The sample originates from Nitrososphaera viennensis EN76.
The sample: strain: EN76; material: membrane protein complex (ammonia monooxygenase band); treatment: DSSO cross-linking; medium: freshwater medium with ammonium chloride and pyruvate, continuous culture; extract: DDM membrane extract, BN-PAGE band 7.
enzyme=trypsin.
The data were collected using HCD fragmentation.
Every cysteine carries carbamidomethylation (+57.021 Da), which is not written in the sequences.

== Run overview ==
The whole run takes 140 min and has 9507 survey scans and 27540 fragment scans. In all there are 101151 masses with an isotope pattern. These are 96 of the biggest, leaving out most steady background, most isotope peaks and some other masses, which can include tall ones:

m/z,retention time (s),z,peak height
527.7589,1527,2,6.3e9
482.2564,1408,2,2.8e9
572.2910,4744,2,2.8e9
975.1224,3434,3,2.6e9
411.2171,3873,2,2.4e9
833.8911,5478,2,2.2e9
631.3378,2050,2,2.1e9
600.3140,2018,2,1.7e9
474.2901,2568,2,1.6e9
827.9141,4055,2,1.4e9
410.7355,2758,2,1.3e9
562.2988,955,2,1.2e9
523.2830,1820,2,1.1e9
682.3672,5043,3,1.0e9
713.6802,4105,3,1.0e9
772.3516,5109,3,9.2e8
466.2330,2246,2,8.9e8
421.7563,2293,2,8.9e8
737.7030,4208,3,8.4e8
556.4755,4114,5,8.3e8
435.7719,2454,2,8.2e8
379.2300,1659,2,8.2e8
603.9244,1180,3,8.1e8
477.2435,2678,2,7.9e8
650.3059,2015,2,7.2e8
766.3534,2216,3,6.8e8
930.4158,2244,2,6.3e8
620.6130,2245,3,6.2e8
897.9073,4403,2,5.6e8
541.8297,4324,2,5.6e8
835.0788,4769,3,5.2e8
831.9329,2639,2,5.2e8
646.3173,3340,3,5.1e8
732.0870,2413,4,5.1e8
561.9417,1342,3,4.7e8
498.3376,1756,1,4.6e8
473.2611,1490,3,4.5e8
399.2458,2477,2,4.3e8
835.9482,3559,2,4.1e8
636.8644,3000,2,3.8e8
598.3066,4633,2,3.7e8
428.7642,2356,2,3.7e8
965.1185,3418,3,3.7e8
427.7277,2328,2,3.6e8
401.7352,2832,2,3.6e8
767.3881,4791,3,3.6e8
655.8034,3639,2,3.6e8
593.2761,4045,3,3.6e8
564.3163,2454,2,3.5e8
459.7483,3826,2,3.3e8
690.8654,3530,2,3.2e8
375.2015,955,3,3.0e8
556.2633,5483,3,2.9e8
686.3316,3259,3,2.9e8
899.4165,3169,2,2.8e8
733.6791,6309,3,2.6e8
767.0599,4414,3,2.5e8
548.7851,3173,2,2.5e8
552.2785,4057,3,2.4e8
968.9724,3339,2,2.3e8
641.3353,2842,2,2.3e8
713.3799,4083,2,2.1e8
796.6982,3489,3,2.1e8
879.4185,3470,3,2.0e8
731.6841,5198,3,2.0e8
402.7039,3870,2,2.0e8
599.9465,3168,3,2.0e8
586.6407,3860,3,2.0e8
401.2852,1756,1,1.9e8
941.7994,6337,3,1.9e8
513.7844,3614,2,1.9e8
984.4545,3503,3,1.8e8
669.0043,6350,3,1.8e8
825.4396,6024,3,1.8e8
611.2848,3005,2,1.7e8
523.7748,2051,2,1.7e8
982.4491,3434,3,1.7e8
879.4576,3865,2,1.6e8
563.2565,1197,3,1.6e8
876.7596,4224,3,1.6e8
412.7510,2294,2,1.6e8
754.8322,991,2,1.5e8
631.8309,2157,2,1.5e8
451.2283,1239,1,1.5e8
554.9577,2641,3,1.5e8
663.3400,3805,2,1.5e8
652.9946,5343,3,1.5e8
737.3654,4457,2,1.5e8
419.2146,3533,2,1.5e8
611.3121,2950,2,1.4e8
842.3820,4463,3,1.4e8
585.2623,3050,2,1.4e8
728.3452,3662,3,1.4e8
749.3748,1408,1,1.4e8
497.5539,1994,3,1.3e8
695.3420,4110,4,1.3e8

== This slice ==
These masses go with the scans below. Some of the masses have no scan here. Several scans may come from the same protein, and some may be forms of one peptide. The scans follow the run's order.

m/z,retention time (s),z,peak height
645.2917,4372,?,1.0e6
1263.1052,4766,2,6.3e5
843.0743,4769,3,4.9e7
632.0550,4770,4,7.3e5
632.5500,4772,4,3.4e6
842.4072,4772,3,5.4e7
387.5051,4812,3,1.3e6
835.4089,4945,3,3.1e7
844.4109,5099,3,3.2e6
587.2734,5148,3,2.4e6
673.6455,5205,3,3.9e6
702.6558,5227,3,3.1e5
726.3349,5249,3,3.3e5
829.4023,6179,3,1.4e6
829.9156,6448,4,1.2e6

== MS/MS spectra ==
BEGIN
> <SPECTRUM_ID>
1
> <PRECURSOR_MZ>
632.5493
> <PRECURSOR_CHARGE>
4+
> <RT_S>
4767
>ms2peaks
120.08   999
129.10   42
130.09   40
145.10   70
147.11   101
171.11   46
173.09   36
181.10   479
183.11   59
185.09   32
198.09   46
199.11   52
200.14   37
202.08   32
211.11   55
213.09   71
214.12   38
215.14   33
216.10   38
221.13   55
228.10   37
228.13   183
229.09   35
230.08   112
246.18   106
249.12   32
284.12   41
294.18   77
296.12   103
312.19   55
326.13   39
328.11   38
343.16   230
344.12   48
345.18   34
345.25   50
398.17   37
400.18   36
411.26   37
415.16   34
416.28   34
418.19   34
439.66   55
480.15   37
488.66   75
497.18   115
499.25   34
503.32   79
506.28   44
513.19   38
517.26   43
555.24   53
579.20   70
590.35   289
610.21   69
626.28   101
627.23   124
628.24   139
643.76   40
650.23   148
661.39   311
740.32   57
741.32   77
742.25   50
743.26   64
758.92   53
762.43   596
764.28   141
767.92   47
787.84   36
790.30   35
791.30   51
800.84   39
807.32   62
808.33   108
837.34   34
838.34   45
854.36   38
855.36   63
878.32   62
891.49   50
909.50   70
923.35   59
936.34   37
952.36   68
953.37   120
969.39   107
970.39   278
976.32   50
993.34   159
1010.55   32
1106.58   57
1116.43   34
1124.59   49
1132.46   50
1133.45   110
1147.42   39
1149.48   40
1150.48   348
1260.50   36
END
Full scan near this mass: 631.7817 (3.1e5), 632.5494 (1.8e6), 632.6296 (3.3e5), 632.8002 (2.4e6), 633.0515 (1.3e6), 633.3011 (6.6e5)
Possible sequences: {"INDPDANNDPTLVNTFTASSAVVK with an aluminium ion in place of three protons (+23.958 Da); the site is not settled": 0.90}
From: Uncharacterized protein (NVIE_016740, A0A060HS03)
What each peak is: y1 = 147.11 | y2 = 246.18 | y3 = 345.25 | y4 = 416.28 | y5 = 503.32 | y6 = 590.35 | y7 = 661.39 | y8 = 762.43 | y9 = 909.50 | y10 = 1010.55 | y11 = 1124.59 | y15(2+) = 767.92 | b2 = 228.13 | b3 = 343.16 | b5 = 579.20 | b6 = 650.23 | b7 = 764.28 | b8 = 878.32 | b9 = 993.34 | y1-H2O = 129.10 | y1-NH3 = 130.09 | y9-H2O = 891.49 | y11-H2O = 1106.58 | y15-H2O(2+) = 758.92 | b2-NH3 = 211.11 | b3-NH3 = 326.13 | b9-NH3 = 976.32 | a2 = 200.14 | internal TA-CO = 145.10 | internal AV = 171.11 | internal TA = 173.09 | internal PT-H2O = 181.10 | internal DP-CO = 185.09 | internal NT-H2O = 198.09 | internal PT = 199.11 | internal ND-CO = 202.08 | internal DP = 213.09 | internal VN = 214.12 | internal TL = 215.14 | internal NT = 216.10 | internal TF-CO = 221.13 | internal NN = 229.09 | internal ND = 230.08 | internal TF = 249.12 | internal PTL-H2O = 294.18 | internal PTL = 312.19 | internal NND = 344.12 | internal SSAV = 345.18 | internal PTLV = 411.26 | internal ANND = 415.16 | F immonium = 120.08

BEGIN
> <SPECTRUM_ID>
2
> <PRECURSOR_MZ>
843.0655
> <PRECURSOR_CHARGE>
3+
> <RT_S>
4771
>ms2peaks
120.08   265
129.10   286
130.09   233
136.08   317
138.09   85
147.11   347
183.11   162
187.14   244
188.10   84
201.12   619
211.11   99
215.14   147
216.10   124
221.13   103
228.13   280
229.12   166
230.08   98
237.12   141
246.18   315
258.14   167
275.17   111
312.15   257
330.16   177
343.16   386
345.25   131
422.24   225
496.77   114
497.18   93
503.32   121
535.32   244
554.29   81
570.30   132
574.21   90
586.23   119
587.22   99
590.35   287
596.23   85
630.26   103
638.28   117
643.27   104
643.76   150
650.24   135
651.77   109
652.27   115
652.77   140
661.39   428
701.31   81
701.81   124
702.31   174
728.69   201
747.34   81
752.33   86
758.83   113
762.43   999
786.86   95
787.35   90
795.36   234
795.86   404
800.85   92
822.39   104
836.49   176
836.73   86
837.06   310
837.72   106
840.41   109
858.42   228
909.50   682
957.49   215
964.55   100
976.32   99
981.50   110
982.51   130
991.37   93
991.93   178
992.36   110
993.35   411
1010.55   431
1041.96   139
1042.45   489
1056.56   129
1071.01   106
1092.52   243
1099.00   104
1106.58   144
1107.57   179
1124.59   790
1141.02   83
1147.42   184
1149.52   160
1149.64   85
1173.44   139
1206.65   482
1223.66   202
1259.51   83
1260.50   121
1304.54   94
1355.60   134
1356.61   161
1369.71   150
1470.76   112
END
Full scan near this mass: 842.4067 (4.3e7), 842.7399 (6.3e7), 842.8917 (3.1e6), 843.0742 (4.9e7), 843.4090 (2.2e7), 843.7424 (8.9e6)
Same neutral mass as scan 1, in a different charge state and at about the same time. Recurring here: that scan's y3, y5, y6, y7, y8, y9, y10 and y11.
Possible sequences: {"INDPDANNDPTLVNTFTASSAVVK plus an aluminium ion in place of three protons (+23.958 Da), site not determined": 0.90}
From: Uncharacterized protein (NVIE_016740, A0A060HS03)
What each peak is: y1 = 147.11 | y2 = 246.18 | y3 = 345.25 | y5 = 503.32 | y6 = 590.35 | y7 = 661.39 | y8 = 762.43 | y9 = 909.50 | y10 = 1010.55 | y11 = 1124.59 | y12 = 1223.66 | b2 = 228.13 | b3 = 343.16 | b6 = 650.24 | b9 = 993.35 | b12 = 1304.54 | y1-H2O = 129.10 | y1-NH3 = 130.09 | y10-H2O(2+) = 496.77 | y11-H2O = 1106.58 | y11-NH3 = 1107.57 | b2-NH3 = 211.11 | b9-NH3 = 976.32 | b11-H2O = 1173.44 | precursor-H2O(3+) = 837.06 | internal TL-CO = 187.14 | internal NT-CO = 188.10 | internal TL = 215.14 | internal NT = 216.10 | internal ND = 230.08 | internal SAV = 258.14 | F immonium = 120.08

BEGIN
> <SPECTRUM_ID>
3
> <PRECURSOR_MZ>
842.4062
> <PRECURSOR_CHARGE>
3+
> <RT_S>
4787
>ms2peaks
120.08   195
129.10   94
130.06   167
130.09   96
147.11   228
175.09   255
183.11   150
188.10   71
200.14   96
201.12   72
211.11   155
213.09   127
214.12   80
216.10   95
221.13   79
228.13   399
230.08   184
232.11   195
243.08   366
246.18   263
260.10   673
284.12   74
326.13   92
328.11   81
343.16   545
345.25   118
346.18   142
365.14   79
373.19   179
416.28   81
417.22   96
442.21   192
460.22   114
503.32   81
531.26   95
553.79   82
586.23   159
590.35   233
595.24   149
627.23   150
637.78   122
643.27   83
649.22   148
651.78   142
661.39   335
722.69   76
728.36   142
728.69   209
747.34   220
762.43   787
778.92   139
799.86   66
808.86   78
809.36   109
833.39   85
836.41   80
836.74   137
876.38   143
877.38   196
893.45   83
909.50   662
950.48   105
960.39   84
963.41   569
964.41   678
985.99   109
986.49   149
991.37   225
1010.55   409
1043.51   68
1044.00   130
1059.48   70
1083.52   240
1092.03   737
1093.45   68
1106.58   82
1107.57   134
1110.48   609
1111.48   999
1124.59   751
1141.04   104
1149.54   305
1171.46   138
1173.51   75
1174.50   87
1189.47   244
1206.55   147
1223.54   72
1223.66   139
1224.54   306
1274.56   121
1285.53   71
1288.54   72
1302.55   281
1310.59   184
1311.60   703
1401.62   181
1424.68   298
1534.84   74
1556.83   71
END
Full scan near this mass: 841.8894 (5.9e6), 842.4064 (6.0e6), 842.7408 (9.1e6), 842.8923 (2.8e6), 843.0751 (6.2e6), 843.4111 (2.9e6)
Against scan 1, this peptide measures about 1.97 Da lighter. Shared peaks include scan 1's y4, y5, y6, y7, y8, y9, y10 and y11. Moved by the same mass: that scan's b9 to 991.37.
Possible sequences: {"INDPDANNDPTLVNTFTASSAVVK, carrying a sodium ion in place of a proton (+21.982 Da) at an undetermined site": 0.90}
From: Uncharacterized protein (NVIE_016740, A0A060HS03)
What each peak is: y1 = 147.11 | y2 = 246.18 | y3 = 345.25 | y4 = 416.28 | y5 = 503.32 | y6 = 590.35 | y7 = 661.39 | y8 = 762.43 | y9 = 909.50 | y10 = 1010.55 | y11 = 1124.59 | y12 = 1223.66 | y15 = 1534.84 | y17(2+) = 893.45 | y18(2+) = 950.48 | y19(2+) = 985.99 | y20(2+) = 1043.51 | y21(2+) = 1092.03 | y21(3+) = 728.36 | y22(2+) = 1149.54 | y23(2+) = 1206.55 | b2 = 228.13 | b3 = 343.16 | b9 = 991.37 | b11 = 1189.47 | b12 = 1302.55 | b13 = 1401.62 | y1-H2O = 129.10 | y1-NH3 = 130.09 | y11-H2O = 1106.58 | y11-NH3 = 1107.57 | y11-H2O(2+) = 553.79 | y21-NH3(2+) = 1083.52 | y22-NH3(2+) = 1141.04 | b2-NH3 = 211.11 | b3-NH3 = 326.13 | b11-H2O = 1171.46 | b12-NH3 = 1285.53 | a2 = 200.14 | a12 = 1274.56 | precursor-H2O(3+) = 836.41 | precursor-NH3(3+) = 836.74 | internal NT-CO = 188.10 | internal DP = 213.09 | internal VN = 214.12 | internal NT = 216.10 | internal ND = 230.08 | internal PDA = 284.12 | internal DPD = 328.11 | internal PDANND[Cation:Na] = 649.22 | F immonium = 120.08 | y21(3+) iso1 = 728.69 | y19(2+) iso1 = 986.49

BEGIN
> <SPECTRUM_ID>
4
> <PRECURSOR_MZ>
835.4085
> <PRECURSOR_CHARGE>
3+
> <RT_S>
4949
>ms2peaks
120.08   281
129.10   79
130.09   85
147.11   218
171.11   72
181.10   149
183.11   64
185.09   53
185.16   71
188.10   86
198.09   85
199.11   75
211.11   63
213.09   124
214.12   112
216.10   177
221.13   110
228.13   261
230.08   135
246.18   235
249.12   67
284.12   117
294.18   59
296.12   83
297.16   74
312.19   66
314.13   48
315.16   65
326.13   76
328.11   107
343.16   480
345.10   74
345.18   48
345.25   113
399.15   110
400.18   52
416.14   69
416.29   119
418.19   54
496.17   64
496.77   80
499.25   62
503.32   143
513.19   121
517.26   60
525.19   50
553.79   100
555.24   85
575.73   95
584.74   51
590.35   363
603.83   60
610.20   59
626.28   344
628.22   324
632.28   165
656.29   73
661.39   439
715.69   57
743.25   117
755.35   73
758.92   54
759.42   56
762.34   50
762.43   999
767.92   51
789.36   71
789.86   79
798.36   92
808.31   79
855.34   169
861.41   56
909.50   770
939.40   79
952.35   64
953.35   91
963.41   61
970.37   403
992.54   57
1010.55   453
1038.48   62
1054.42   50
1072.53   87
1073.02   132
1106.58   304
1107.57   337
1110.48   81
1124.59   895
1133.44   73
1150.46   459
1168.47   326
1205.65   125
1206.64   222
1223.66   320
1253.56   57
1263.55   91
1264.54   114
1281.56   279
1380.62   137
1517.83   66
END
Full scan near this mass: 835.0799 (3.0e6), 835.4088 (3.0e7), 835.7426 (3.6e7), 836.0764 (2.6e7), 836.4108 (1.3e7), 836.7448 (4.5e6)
Compared with scan 3, this peptide measures about 20.99 Da lighter. Recurring here: that scan's y5, y6, y7, y8, y9, y10, y11 and y12. Moved by the same mass: that scan's b9 to 970.37, b11 to 1168.47, b12 to 1281.56, b13 to 1380.62.
Possible sequences: {"INDPDANN[Deamidated]DPTLVNTFTASSAVVK": 0.60, "INDPDAN[Deamidated]NDPTLVNTFTASSAVVK": 0.40}
From: Uncharacterized protein (NVIE_016740, A0A060HS03)
What each peak is (top candidate): y1 = 147.11 | y2 = 246.18 | y3 = 345.25 | y4 = 416.29 | y5 = 503.32 | y6 = 590.35 | y7 = 661.39 | y8 = 762.43 | y9 = 909.50 | y10 = 1010.55 | y11 = 1124.59 | y12 = 1223.66 | y15(2+) = 767.92 | b2 = 228.13 | b3 = 343.16 | b5 = 555.24 | b6 = 626.28 | b8 = 855.34 | b9 = 970.37 | b11 = 1168.47 | b12 = 1281.56 | b13 = 1380.62 | y1-H2O = 129.10 | y1-NH3 = 130.09 | y10-H2O = 992.54 | y10-H2O(2+) = 496.77 | y11-H2O = 1106.58 | y11-H2O(2+) = 553.79 | y12-H2O = 1205.65 | y12-NH3 = 1206.64 | y12-NH3(2+) = 603.83 | y15-NH3 = 1517.83 | y15-H2O(2+) = 758.92 | y15-NH3(2+) = 759.42 | y21-H2O(2+) = 1072.53 | y21-NH3(2+) = 1073.02 | b2-NH3 = 211.11 | b3-NH3 = 326.13 | b9-H2O = 952.35 | b9-NH3 = 953.35 | b11-H2O = 1150.46 | b12-H2O = 1263.55 | b12-NH3 = 1264.54 | a3 = 315.16 | a12 = 1253.56 | internal AV = 171.11 | internal PT-H2O = 181.10 | internal DP-CO = 185.09 | internal NT-CO = 188.10 | internal NT-H2O = 198.09 | internal PT = 199.11 | internal DP = 213.09 | internal VN = 214.12 | internal NT = 216.10 | internal TF-CO = 221.13 | internal ND = 230.08 | internal TF = 249.12 | internal PDA = 284.12 | internal PTL-H2O = 294.18 | internal DPT-H2O = 296.12 | internal PTL = 312.19 | internal DPT = 314.13 | internal DPD = 328.11 | internal NN[Deamidated]D = 345.10 | internal SSAV = 345.18 | internal DPDA = 399.15 | internal DANN[Deamidated] = 416.14 | internal PDANN[Deamidated] = 513.19 | internal PDANN[Deamidated]D = 628.22 | F immonium = 120.08 | y11-H2O iso1 = 1107.57

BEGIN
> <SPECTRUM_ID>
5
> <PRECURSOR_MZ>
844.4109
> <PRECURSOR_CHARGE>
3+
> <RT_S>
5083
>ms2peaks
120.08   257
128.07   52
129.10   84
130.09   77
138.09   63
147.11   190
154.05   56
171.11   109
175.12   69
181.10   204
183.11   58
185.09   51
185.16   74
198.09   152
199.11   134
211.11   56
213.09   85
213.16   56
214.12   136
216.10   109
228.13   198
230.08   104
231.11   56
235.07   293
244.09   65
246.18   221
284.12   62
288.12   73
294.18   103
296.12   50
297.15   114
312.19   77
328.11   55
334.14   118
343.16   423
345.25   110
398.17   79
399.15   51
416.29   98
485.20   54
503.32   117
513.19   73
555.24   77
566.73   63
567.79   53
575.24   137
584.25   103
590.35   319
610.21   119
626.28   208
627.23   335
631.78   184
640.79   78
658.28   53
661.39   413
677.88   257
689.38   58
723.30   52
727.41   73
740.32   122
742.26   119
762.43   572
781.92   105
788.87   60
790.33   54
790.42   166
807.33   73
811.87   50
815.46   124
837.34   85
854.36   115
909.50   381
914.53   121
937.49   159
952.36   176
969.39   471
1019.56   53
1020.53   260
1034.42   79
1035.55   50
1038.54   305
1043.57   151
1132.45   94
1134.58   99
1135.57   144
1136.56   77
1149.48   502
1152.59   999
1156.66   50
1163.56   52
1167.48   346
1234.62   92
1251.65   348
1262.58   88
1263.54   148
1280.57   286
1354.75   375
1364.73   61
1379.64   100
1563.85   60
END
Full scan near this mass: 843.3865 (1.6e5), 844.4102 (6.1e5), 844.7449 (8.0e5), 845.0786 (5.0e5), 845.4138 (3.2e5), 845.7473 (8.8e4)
Against scan 2, the neutral mass is about 4.04 Da heavier. Recurring here: that scan's y1, y2, y3, y5, y6, y7, y8 and y9.
Possible sequences: {"INDPDANNDPTLVNT[Formyl]FTASSAVVK": 0.85}
From: Uncharacterized protein (NVIE_016740, A0A060HS03)
What each peak is: y1 = 147.11 | y2 = 246.18 | y3 = 345.25 | y4 = 416.29 | y5 = 503.32 | y6 = 590.35 | y7 = 661.39 | y8 = 762.43 | y9 = 909.50 | y10 = 1038.54 | y11 = 1152.59 | y12 = 1251.65 | y13 = 1364.73 | y15(2+) = 781.92 | b2 = 228.13 | b3 = 343.16 | b5 = 555.24 | b6 = 626.28 | b7 = 740.32 | b8 = 854.36 | b9 = 969.39 | b11 = 1167.48 | b12 = 1280.57 | b13 = 1379.64 | y1-H2O = 129.10 | y1-NH3 = 130.09 | y10-H2O = 1020.53 | y11-H2O = 1134.58 | y11-H2O(2+) = 567.79 | y12-NH3 = 1234.62 | b2-NH3 = 211.11 | b7-NH3 = 723.30 | b8-NH3 = 837.34 | b9-NH3 = 952.36 | b11-H2O = 1149.48 | b12-NH3 = 1263.54 | internal AV = 171.11 | internal PT-H2O = 181.10 | internal DP-CO = 185.09 | internal LV-CO = 185.16 | internal PT = 199.11 | internal DP = 213.09 | internal LV = 213.16 | internal VN = 214.12 | internal NT[Formyl]-CO = 216.10 | internal ND = 230.08 | internal NT[Formyl] = 244.09 | internal PDA = 284.12 | internal PTL-H2O = 294.18 | internal PTL = 312.19 | internal DPD = 328.11 | internal PDAN = 398.17 | internal DPDA = 399.15 | internal PDANND = 627.23 | F immonium = 120.08

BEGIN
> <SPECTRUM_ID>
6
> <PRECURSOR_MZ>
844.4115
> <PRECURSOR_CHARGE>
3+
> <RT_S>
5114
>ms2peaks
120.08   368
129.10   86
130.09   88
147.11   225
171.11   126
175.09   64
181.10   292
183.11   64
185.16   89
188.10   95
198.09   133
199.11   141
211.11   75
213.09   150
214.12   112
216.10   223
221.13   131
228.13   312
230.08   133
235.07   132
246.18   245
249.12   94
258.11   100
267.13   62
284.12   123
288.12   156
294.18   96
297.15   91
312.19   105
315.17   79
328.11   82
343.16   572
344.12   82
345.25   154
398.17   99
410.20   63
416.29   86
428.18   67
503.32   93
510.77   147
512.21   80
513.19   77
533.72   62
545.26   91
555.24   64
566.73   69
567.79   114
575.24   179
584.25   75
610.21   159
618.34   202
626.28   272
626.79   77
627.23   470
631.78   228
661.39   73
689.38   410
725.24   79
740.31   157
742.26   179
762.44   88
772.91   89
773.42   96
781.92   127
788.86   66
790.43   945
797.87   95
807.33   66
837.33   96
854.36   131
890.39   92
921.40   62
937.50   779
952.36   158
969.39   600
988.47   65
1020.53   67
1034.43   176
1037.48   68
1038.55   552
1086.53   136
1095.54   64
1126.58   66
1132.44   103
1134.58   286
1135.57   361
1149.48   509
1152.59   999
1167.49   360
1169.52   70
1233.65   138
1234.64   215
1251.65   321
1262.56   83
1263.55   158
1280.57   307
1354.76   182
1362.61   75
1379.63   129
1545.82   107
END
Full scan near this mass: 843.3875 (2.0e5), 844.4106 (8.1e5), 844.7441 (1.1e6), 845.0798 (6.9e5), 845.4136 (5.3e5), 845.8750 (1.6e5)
Same precursor as scan 5. A modification may sit on another residue here, which would move the fragments between the two sites. Recurring here: that scan's y2, y3, y4, y5, y10, y11, y12 and y15(2+).
Possible sequences: {"INDPDANNDPTLVNTFTAS[Formyl]SAVVK": 0.85, "INDPDANNDPTLVNTFTASS[Formyl]AVVK": 0.05}
From: Uncharacterized protein (NVIE_016740, A0A060HS03)
What each peak is (top candidate): y1 = 147.11 | y2 = 246.18 | y3 = 345.25 | y4 = 416.29 | y5 = 503.32 | y6 = 618.34 | y7 = 689.38 | y8 = 790.43 | y9 = 937.50 | y10 = 1038.55 | y11 = 1152.59 | y12 = 1251.65 | y15(2+) = 781.92 | b2 = 228.13 | b3 = 343.16 | b5 = 555.24 | b6 = 626.28 | b7 = 740.31 | b8 = 854.36 | b9 = 969.39 | b11 = 1167.49 | b12 = 1280.57 | b13 = 1379.63 | y1-H2O = 129.10 | y1-NH3 = 130.09 | y10-H2O = 1020.53 | y10-H2O(2+) = 510.77 | y11-H2O = 1134.58 | y11-NH3 = 1135.57 | y11-H2O(2+) = 567.79 | y12-H2O = 1233.65 | y12-NH3 = 1234.64 | y15-NH3 = 1545.82 | y15-H2O(2+) = 772.91 | y21-NH3(2+) = 1086.53 | b2-NH3 = 211.11 | b8-NH3 = 837.33 | b9-NH3 = 952.36 | b11-H2O = 1149.48 | b12-H2O = 1262.56 | b12-NH3 = 1263.55 | b13-NH3 = 1362.61 | a3 = 315.17 | internal AV = 171.11 | internal PT-H2O = 181.10 | internal NT-CO = 188.10 | internal NT-H2O = 198.09 | internal PT = 199.11 | internal DP = 213.09 | internal VN = 214.12 | internal NT = 216.10 | internal TF-CO = 221.13 | internal ND = 230.08 | internal TF = 249.12 | internal PDA = 284.12 | internal TAS[Formyl] = 288.12 | internal PTL-H2O = 294.18 | internal PTL = 312.19 | internal DPD = 328.11 | internal NND = 344.12 | internal PDAN = 398.17 | internal NDPT = 428.18 | internal PDANN = 512.21 | internal PDANND = 627.23 | F immonium = 120.08 | y15-H2O(2+) iso1 = 773.42

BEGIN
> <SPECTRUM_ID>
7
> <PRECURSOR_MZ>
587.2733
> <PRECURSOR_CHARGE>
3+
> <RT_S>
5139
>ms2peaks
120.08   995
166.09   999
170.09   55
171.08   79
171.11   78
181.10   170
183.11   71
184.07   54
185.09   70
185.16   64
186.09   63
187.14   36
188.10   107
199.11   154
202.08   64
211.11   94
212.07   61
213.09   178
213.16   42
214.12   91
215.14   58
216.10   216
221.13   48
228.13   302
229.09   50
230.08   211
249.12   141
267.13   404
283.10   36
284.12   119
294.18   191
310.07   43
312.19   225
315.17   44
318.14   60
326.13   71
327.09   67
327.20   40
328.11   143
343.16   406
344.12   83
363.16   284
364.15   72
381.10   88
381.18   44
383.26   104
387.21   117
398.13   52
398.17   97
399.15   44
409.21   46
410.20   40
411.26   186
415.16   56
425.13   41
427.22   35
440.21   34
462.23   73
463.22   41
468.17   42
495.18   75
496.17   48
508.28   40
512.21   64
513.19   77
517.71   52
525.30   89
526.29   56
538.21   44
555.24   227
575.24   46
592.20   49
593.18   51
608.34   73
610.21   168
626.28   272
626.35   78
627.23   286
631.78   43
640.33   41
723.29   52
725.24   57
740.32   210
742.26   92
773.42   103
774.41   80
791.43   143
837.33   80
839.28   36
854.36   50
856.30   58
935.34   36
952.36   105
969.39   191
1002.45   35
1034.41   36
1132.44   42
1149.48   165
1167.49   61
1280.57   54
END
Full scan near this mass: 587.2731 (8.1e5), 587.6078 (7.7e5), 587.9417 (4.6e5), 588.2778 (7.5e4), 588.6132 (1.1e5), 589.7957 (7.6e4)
Compared with scan 5, the neutral mass is about 771.41 Da lighter. The peaks in common include that scan's b3, b5, b6, b7, b8, b9, b11 and b12. Shifted by that mass: that scan's y10 to 267.13 (y2 here), y11 to 381.18 (y3 here).
Possible sequences: {"INDPDANNDPTLVNTF": 0.99}
From: Uncharacterized protein (NVIE_016740, A0A060HS03)
What each peak is: y1 = 166.09 | y2 = 267.13 | y3 = 381.18 | y7 = 791.43 | b2 = 228.13 | b3 = 343.16 | b4 = 440.21 | b5 = 555.24 | b6 = 626.28 | b7 = 740.32 | b8 = 854.36 | b9 = 969.39 | b11 = 1167.49 | b12 = 1280.57 | y2-H2O = 249.12 | y3-H2O = 363.16 | y3-NH3 = 364.15 | y4-H2O = 462.23 | y4-NH3 = 463.22 | y7-H2O = 773.42 | y7-NH3 = 774.41 | b2-NH3 = 211.11 | b3-NH3 = 326.13 | b5-NH3 = 538.21 | b7-NH3 = 723.29 | b8-NH3 = 837.33 | b9-NH3 = 952.36 | b11-H2O = 1149.48 | a3 = 315.17 | internal PT-CO = 171.11 | internal PT-H2O = 181.10 | internal DP-CO = 185.09 | internal LV-CO = 185.16 | internal AN = 186.09 | internal TL-CO = 187.14 | internal NT-CO = 188.10 | internal PT = 199.11 | internal ND-CO = 202.08 | internal DP = 213.09 | internal LV = 213.16 | internal VN = 214.12 | internal TL = 215.14 | internal NT = 216.10 | internal NN = 229.09 | internal ND = 230.08 | internal PDA = 284.12 | internal PTL-H2O = 294.18 | internal PTL = 312.19 | internal LVN = 327.20 | internal DPD = 328.11 | internal NND = 344.12 | internal PDAN = 398.17 | internal DPDA = 399.15 | internal PTLV = 411.26 | internal DANN = 415.16 | internal DPTL = 427.22 | internal PDANN = 512.21 | internal PTLVN = 525.30 | internal PTLVNT = 626.35 | internal PDANND = 627.23 | F immonium = 120.08

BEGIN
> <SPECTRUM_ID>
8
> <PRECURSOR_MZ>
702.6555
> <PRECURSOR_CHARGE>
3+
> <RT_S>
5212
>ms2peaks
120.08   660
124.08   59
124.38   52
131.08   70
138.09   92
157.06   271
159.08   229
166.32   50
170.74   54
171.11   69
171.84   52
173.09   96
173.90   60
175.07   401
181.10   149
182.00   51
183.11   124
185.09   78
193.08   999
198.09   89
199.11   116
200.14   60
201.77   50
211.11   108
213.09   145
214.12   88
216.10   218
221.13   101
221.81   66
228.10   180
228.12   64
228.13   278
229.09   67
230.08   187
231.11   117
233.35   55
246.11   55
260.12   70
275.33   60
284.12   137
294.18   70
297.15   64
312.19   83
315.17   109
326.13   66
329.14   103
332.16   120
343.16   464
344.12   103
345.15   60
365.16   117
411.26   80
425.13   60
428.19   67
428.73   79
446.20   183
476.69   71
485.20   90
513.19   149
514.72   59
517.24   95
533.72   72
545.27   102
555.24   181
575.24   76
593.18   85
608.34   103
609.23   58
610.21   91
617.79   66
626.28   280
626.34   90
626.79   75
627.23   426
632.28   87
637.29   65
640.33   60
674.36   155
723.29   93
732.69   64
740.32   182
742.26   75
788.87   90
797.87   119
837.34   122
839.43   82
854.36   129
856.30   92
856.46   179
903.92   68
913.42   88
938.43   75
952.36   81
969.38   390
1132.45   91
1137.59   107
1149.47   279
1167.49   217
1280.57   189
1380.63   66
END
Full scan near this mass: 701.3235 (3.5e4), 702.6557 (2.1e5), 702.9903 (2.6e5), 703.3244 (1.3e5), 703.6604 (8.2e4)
Against scan 7, the neutral mass is about 346.15 Da heavier. The peaks in common include scan 7's b3, b5, b6, b7, b8, b9, b11 and b12. Moved by the same mass: scan 7's y7 to 1137.59 (y11 here).
Possible sequences: {"INDPDANNDPTLVNTFTASS": 0.99}
From: Uncharacterized protein (NVIE_016740, A0A060HS03)
What each peak is: y2 = 193.08 | y4 = 365.16 | y11 = 1137.59 | b2 = 228.13 | b3 = 343.16 | b5 = 555.24 | b6 = 626.28 | b7 = 740.32 | b8 = 854.36 | b9 = 969.38 | b11 = 1167.49 | b12 = 1280.57 | y2-H2O = 175.07 | y3-H2O = 246.11 | b2-NH3 = 211.11 | b3-NH3 = 326.13 | b7-NH3 = 723.29 | b8-NH3 = 837.34 | b9-NH3 = 952.36 | b11-H2O = 1149.47 | a2 = 200.14 | a3 = 315.17 | internal AS-CO = 131.08 | internal AS = 159.08 | internal PT-CO = 171.11 | internal TA = 173.09 | internal PT-H2O = 181.10 | internal DP-CO = 185.09 | internal NT-H2O = 198.09 | internal PT = 199.11 | internal DP = 213.09 | internal VN = 214.12 | internal NT = 216.10 | internal NN = 229.09 | internal ND = 230.08 | internal TAS = 260.12 | internal PDA = 284.12 | internal PTL-H2O = 294.18 | internal PTL = 312.19 | internal NND = 344.12 | internal PTLV = 411.26 | internal PDANND = 627.23 | F immonium = 120.08

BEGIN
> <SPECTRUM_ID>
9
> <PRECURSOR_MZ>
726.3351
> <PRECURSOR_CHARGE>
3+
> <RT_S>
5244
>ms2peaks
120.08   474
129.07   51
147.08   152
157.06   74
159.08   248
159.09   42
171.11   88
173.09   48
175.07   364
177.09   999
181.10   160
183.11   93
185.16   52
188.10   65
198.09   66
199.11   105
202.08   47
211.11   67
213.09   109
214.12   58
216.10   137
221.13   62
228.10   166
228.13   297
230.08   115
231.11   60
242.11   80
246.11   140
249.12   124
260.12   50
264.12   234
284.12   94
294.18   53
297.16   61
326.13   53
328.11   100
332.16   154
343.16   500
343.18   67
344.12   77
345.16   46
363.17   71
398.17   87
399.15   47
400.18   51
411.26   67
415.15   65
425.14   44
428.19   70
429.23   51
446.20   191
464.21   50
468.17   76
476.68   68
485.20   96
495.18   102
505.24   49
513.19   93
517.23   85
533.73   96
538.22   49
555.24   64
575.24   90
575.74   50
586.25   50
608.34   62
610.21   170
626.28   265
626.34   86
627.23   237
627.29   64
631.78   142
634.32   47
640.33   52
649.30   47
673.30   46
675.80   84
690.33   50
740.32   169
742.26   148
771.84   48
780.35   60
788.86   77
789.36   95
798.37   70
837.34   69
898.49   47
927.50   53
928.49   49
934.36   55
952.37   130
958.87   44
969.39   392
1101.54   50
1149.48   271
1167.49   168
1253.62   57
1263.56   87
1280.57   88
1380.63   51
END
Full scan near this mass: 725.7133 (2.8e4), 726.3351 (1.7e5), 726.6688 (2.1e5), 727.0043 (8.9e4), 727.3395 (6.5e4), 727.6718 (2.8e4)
Compared with scan 8, this peptide measures about 71.04 Da heavier. Recurring here: that scan's b2, b3, b5, b6, b7, b9, b11 and b12. Shifted by that mass: scan 8's y2 to 264.12 (y3 here).
Possible sequences: {"INDPDANNDPTLVNTFTASSA": 0.99}
From: Uncharacterized protein (NVIE_016740, A0A060HS03)
What each peak is: y2 = 177.09 | y3 = 264.12 | b2 = 228.13 | b3 = 343.16 | b5 = 555.24 | b6 = 626.28 | b7 = 740.32 | b9 = 969.39 | b11 = 1167.49 | b12 = 1280.57 | y2-H2O = 159.08 | y3-H2O = 246.11 | y8-H2O = 780.35 | b2-NH3 = 211.11 | b3-NH3 = 326.13 | b5-NH3 = 538.22 | b8-NH3 = 837.34 | b9-NH3 = 952.37 | b11-H2O = 1149.48 | internal SS-CO = 147.08 | internal SS-H2O = 157.06 | internal PT-CO = 171.11 | internal TA = 173.09 | internal SS = 175.07 | internal PT-H2O = 181.10 | internal NT-CO = 188.10 | internal NT-H2O = 198.09 | internal PT = 199.11 | internal ND-CO = 202.08 | internal DP = 213.09 | internal VN = 214.12 | internal NT = 216.10 | internal TF-CO = 221.13 | internal ND = 230.08 | internal TF-H2O = 231.11 | internal TAS-H2O = 242.11 | internal TF = 249.12 | internal TAS = 260.12 | internal PDA = 284.12 | internal DPD = 328.11 | internal NND = 344.12 | internal NTF-H2O = 345.16 | internal NTF = 363.17 | internal PDAN = 398.17 | internal DPDA = 399.15 | internal PTLV = 411.26 | internal DANN = 415.15 | internal NTFT = 464.21 | F immonium = 120.08

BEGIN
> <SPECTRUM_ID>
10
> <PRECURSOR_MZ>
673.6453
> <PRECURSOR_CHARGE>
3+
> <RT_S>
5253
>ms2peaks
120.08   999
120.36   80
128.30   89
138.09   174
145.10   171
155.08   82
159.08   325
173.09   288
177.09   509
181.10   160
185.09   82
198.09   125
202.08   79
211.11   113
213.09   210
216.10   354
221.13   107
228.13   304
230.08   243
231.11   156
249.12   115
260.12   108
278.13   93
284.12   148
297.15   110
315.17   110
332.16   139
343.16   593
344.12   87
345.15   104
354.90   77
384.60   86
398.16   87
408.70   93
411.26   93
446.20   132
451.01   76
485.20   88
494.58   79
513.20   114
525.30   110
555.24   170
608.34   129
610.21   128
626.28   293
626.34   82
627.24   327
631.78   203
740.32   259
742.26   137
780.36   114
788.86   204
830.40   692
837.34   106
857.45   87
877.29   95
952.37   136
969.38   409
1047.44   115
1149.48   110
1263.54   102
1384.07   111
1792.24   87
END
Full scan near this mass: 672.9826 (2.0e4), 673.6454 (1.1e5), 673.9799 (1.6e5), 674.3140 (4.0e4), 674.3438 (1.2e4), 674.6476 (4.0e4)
Against scan 8, the neutral mass is about 87.03 Da lighter. The peaks in common include that scan's b2, b3, b5, b6, b7 and b9. Moved by the same mass: scan 8's y4 to 278.13 (y3 here).
Possible sequences: {"INDPDANNDPTLVNTFTAS": 0.90}
From: Uncharacterized protein (NVIE_016740, A0A060HS03)
What each peak is: y2 = 177.09 | y3 = 278.13 | b2 = 228.13 | b3 = 343.16 | b5 = 555.24 | b6 = 626.28 | b7 = 740.32 | b9 = 969.38 | y2-H2O = 159.08 | y3-H2O = 260.12 | b2-NH3 = 211.11 | b8-NH3 = 837.34 | b9-NH3 = 952.37 | b11-H2O = 1149.48 | b12-NH3 = 1263.54 | a3 = 315.17 | internal TA-CO = 145.10 | internal TA-H2O = 155.08 | internal TA = 173.09 | internal DP-CO = 185.09 | internal NT-H2O = 198.09 | internal ND-CO = 202.08 | internal DP = 213.09 | internal NT = 216.10 | internal TF-CO = 221.13 | internal ND = 230.08 | internal TF-H2O = 231.11 | internal TF = 249.12 | internal PDA = 284.12 | internal NND = 344.12 | internal PDAN = 398.16 | internal PTLV = 411.26 | internal PTLVN = 525.30 | internal PDANND = 627.24 | F immonium = 120.08

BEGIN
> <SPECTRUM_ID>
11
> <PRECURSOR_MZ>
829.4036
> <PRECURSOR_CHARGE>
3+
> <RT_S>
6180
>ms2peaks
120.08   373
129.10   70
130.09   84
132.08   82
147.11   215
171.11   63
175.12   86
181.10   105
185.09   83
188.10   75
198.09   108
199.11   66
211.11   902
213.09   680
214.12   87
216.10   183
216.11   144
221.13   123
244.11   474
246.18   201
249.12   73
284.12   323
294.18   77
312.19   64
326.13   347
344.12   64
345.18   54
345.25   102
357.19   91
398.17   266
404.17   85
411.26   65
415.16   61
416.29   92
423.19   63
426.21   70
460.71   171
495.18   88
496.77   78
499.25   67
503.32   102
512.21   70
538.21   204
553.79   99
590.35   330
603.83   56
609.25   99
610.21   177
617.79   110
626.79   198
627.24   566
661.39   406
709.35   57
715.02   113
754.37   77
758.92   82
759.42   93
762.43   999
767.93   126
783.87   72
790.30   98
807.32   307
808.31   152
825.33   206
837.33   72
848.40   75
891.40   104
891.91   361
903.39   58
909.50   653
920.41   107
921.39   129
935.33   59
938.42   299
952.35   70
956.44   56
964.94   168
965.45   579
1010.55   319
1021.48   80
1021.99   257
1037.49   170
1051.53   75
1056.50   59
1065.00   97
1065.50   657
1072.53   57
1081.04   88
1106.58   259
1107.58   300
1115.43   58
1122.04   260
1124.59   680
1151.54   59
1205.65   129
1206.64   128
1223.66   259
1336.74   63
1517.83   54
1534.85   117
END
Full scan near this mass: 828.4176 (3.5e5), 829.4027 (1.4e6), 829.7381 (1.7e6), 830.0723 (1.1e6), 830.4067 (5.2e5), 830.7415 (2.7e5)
Compared with scan 3, this peptide measures about 39.01 Da lighter. Shared peaks include scan 3's y6, y7, y8, y9, y10, y11, y12 and y15.
Possible sequences: {"IN[Ammonia-loss]DPDANNDPTLVNTFTASSAVVK": 0.75}
From: Uncharacterized protein (NVIE_016740, A0A060HS03), if the peptide is right
What each peak is: y1 = 147.11 | y2 = 246.18 | y3 = 345.25 | y4 = 416.29 | y5 = 503.32 | y6 = 590.35 | y7 = 661.39 | y8 = 762.43 | y9 = 909.50 | y10 = 1010.55 | y11 = 1124.59 | y12 = 1223.66 | y13 = 1336.74 | y15 = 1534.85 | y15(2+) = 767.93 | y21(2+) = 1081.04 | b2 = 211.11 | b3 = 326.13 | b4 = 423.19 | b5 = 538.21 | b6 = 609.25 | b8 = 837.33 | y1-H2O = 129.10 | y1-NH3 = 130.09 | y10-H2O(2+) = 496.77 | y11-H2O = 1106.58 | y11-H2O(2+) = 553.79 | y12-H2O = 1205.65 | y12-NH3 = 1206.64 | y15-NH3 = 1517.83 | y15-H2O(2+) = 758.92 | y15-NH3(2+) = 759.42 | y21-NH3(2+) = 1072.53 | b9-NH3 = 935.33 | internal AV = 171.11 | internal PT-H2O = 181.10 | internal DP-CO = 185.09 | internal NT-CO = 188.10 | internal NT-H2O = 198.09 | internal PT = 199.11 | internal DP = 213.09 | internal VN = 214.12 | internal NT = 216.10 | internal TF-CO = 221.13 | internal TF = 249.12 | internal PDA = 284.12 | internal PTL-H2O = 294.18 | internal PTL = 312.19 | internal NND = 344.12 | internal SSAV = 345.18 | internal PDAN = 398.17 | internal PTLV = 411.26 | internal DANN = 415.16 | internal PDANN = 512.21 | internal PDANND = 627.24 | F immonium = 120.08

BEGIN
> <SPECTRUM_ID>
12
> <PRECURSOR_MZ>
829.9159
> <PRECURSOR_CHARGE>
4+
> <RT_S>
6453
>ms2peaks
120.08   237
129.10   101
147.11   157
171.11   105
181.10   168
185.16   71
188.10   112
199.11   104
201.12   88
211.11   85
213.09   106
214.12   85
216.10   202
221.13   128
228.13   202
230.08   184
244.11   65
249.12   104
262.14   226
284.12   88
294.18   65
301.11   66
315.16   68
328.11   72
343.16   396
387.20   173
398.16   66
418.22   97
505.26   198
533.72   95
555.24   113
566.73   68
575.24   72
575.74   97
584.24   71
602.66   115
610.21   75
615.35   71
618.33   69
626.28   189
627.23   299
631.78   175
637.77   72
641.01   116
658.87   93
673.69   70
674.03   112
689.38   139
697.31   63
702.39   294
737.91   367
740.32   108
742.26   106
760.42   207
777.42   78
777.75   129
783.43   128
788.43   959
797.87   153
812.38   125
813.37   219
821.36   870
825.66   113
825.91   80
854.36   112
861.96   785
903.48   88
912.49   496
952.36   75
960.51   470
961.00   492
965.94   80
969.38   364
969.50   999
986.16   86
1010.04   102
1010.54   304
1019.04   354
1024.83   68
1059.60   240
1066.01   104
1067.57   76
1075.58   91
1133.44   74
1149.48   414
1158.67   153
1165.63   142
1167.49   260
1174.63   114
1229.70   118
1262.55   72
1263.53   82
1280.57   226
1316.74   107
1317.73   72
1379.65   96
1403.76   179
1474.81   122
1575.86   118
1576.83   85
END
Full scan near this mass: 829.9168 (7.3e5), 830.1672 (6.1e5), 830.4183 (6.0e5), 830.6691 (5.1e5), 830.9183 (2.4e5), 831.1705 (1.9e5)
Possible sequences: unassigned

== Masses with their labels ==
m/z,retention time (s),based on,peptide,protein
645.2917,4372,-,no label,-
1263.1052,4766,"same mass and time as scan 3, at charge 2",INDPDANNDPTLVNTFTASSAVVK with a sodium ion in place of a proton (+21.982 Da); the site is not settled,Uncharacterized protein (A0A060HS03)
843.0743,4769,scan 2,"INDPDANNDPTLVNTFTASSAVVK plus an aluminium ion in place of three protons (+23.958 Da), site not determined",Uncharacterized protein (A0A060HS03)
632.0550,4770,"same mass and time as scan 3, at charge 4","INDPDANNDPTLVNTFTASSAVVK plus a sodium ion in place of a proton (+21.982 Da), site not determined",Uncharacterized protein (A0A060HS03)
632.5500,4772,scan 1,INDPDANNDPTLVNTFTASSAVVK with an aluminium ion in place of three protons (+23.958 Da) (unlocalised),Uncharacterized protein (A0A060HS03)
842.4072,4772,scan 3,INDPDANNDPTLVNTFTASSAVVK + a sodium ion in place of a proton (+21.982 Da) (site open),Uncharacterized protein (A0A060HS03)
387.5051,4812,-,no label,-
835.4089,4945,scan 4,INDPDANN[Deamidated]DPTLVNTFTASSAVVK (site uncertain),Uncharacterized protein (A0A060HS03)
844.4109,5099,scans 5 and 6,INDPDANNDPTLVNT[Formyl]FTASSAVVK,Uncharacterized protein (A0A060HS03)
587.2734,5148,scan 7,INDPDANNDPTLVNTF,Uncharacterized protein (A0A060HS03)
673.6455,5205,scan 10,INDPDANNDPTLVNTFTAS,Uncharacterized protein (A0A060HS03)
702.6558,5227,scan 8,INDPDANNDPTLVNTFTASS,Uncharacterized protein (A0A060HS03)
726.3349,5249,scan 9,INDPDANNDPTLVNTFTASSA,Uncharacterized protein (A0A060HS03)
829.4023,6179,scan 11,IN[Ammonia-loss]DPDANNDPTLVNTFTASSAVVK (uncertain),"Uncharacterized protein (A0A060HS03), if the peptide is right"
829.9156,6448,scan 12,no label,-

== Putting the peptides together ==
- Scans 1, 2, 3, 4, 5, 6, 7, 8, 9 and 10: 5 peptides of Uncharacterized protein (NVIE_016740, A0A060HS03). These scans cover residues 212-235 of its 1202 residues. Scan 11 may belong here too.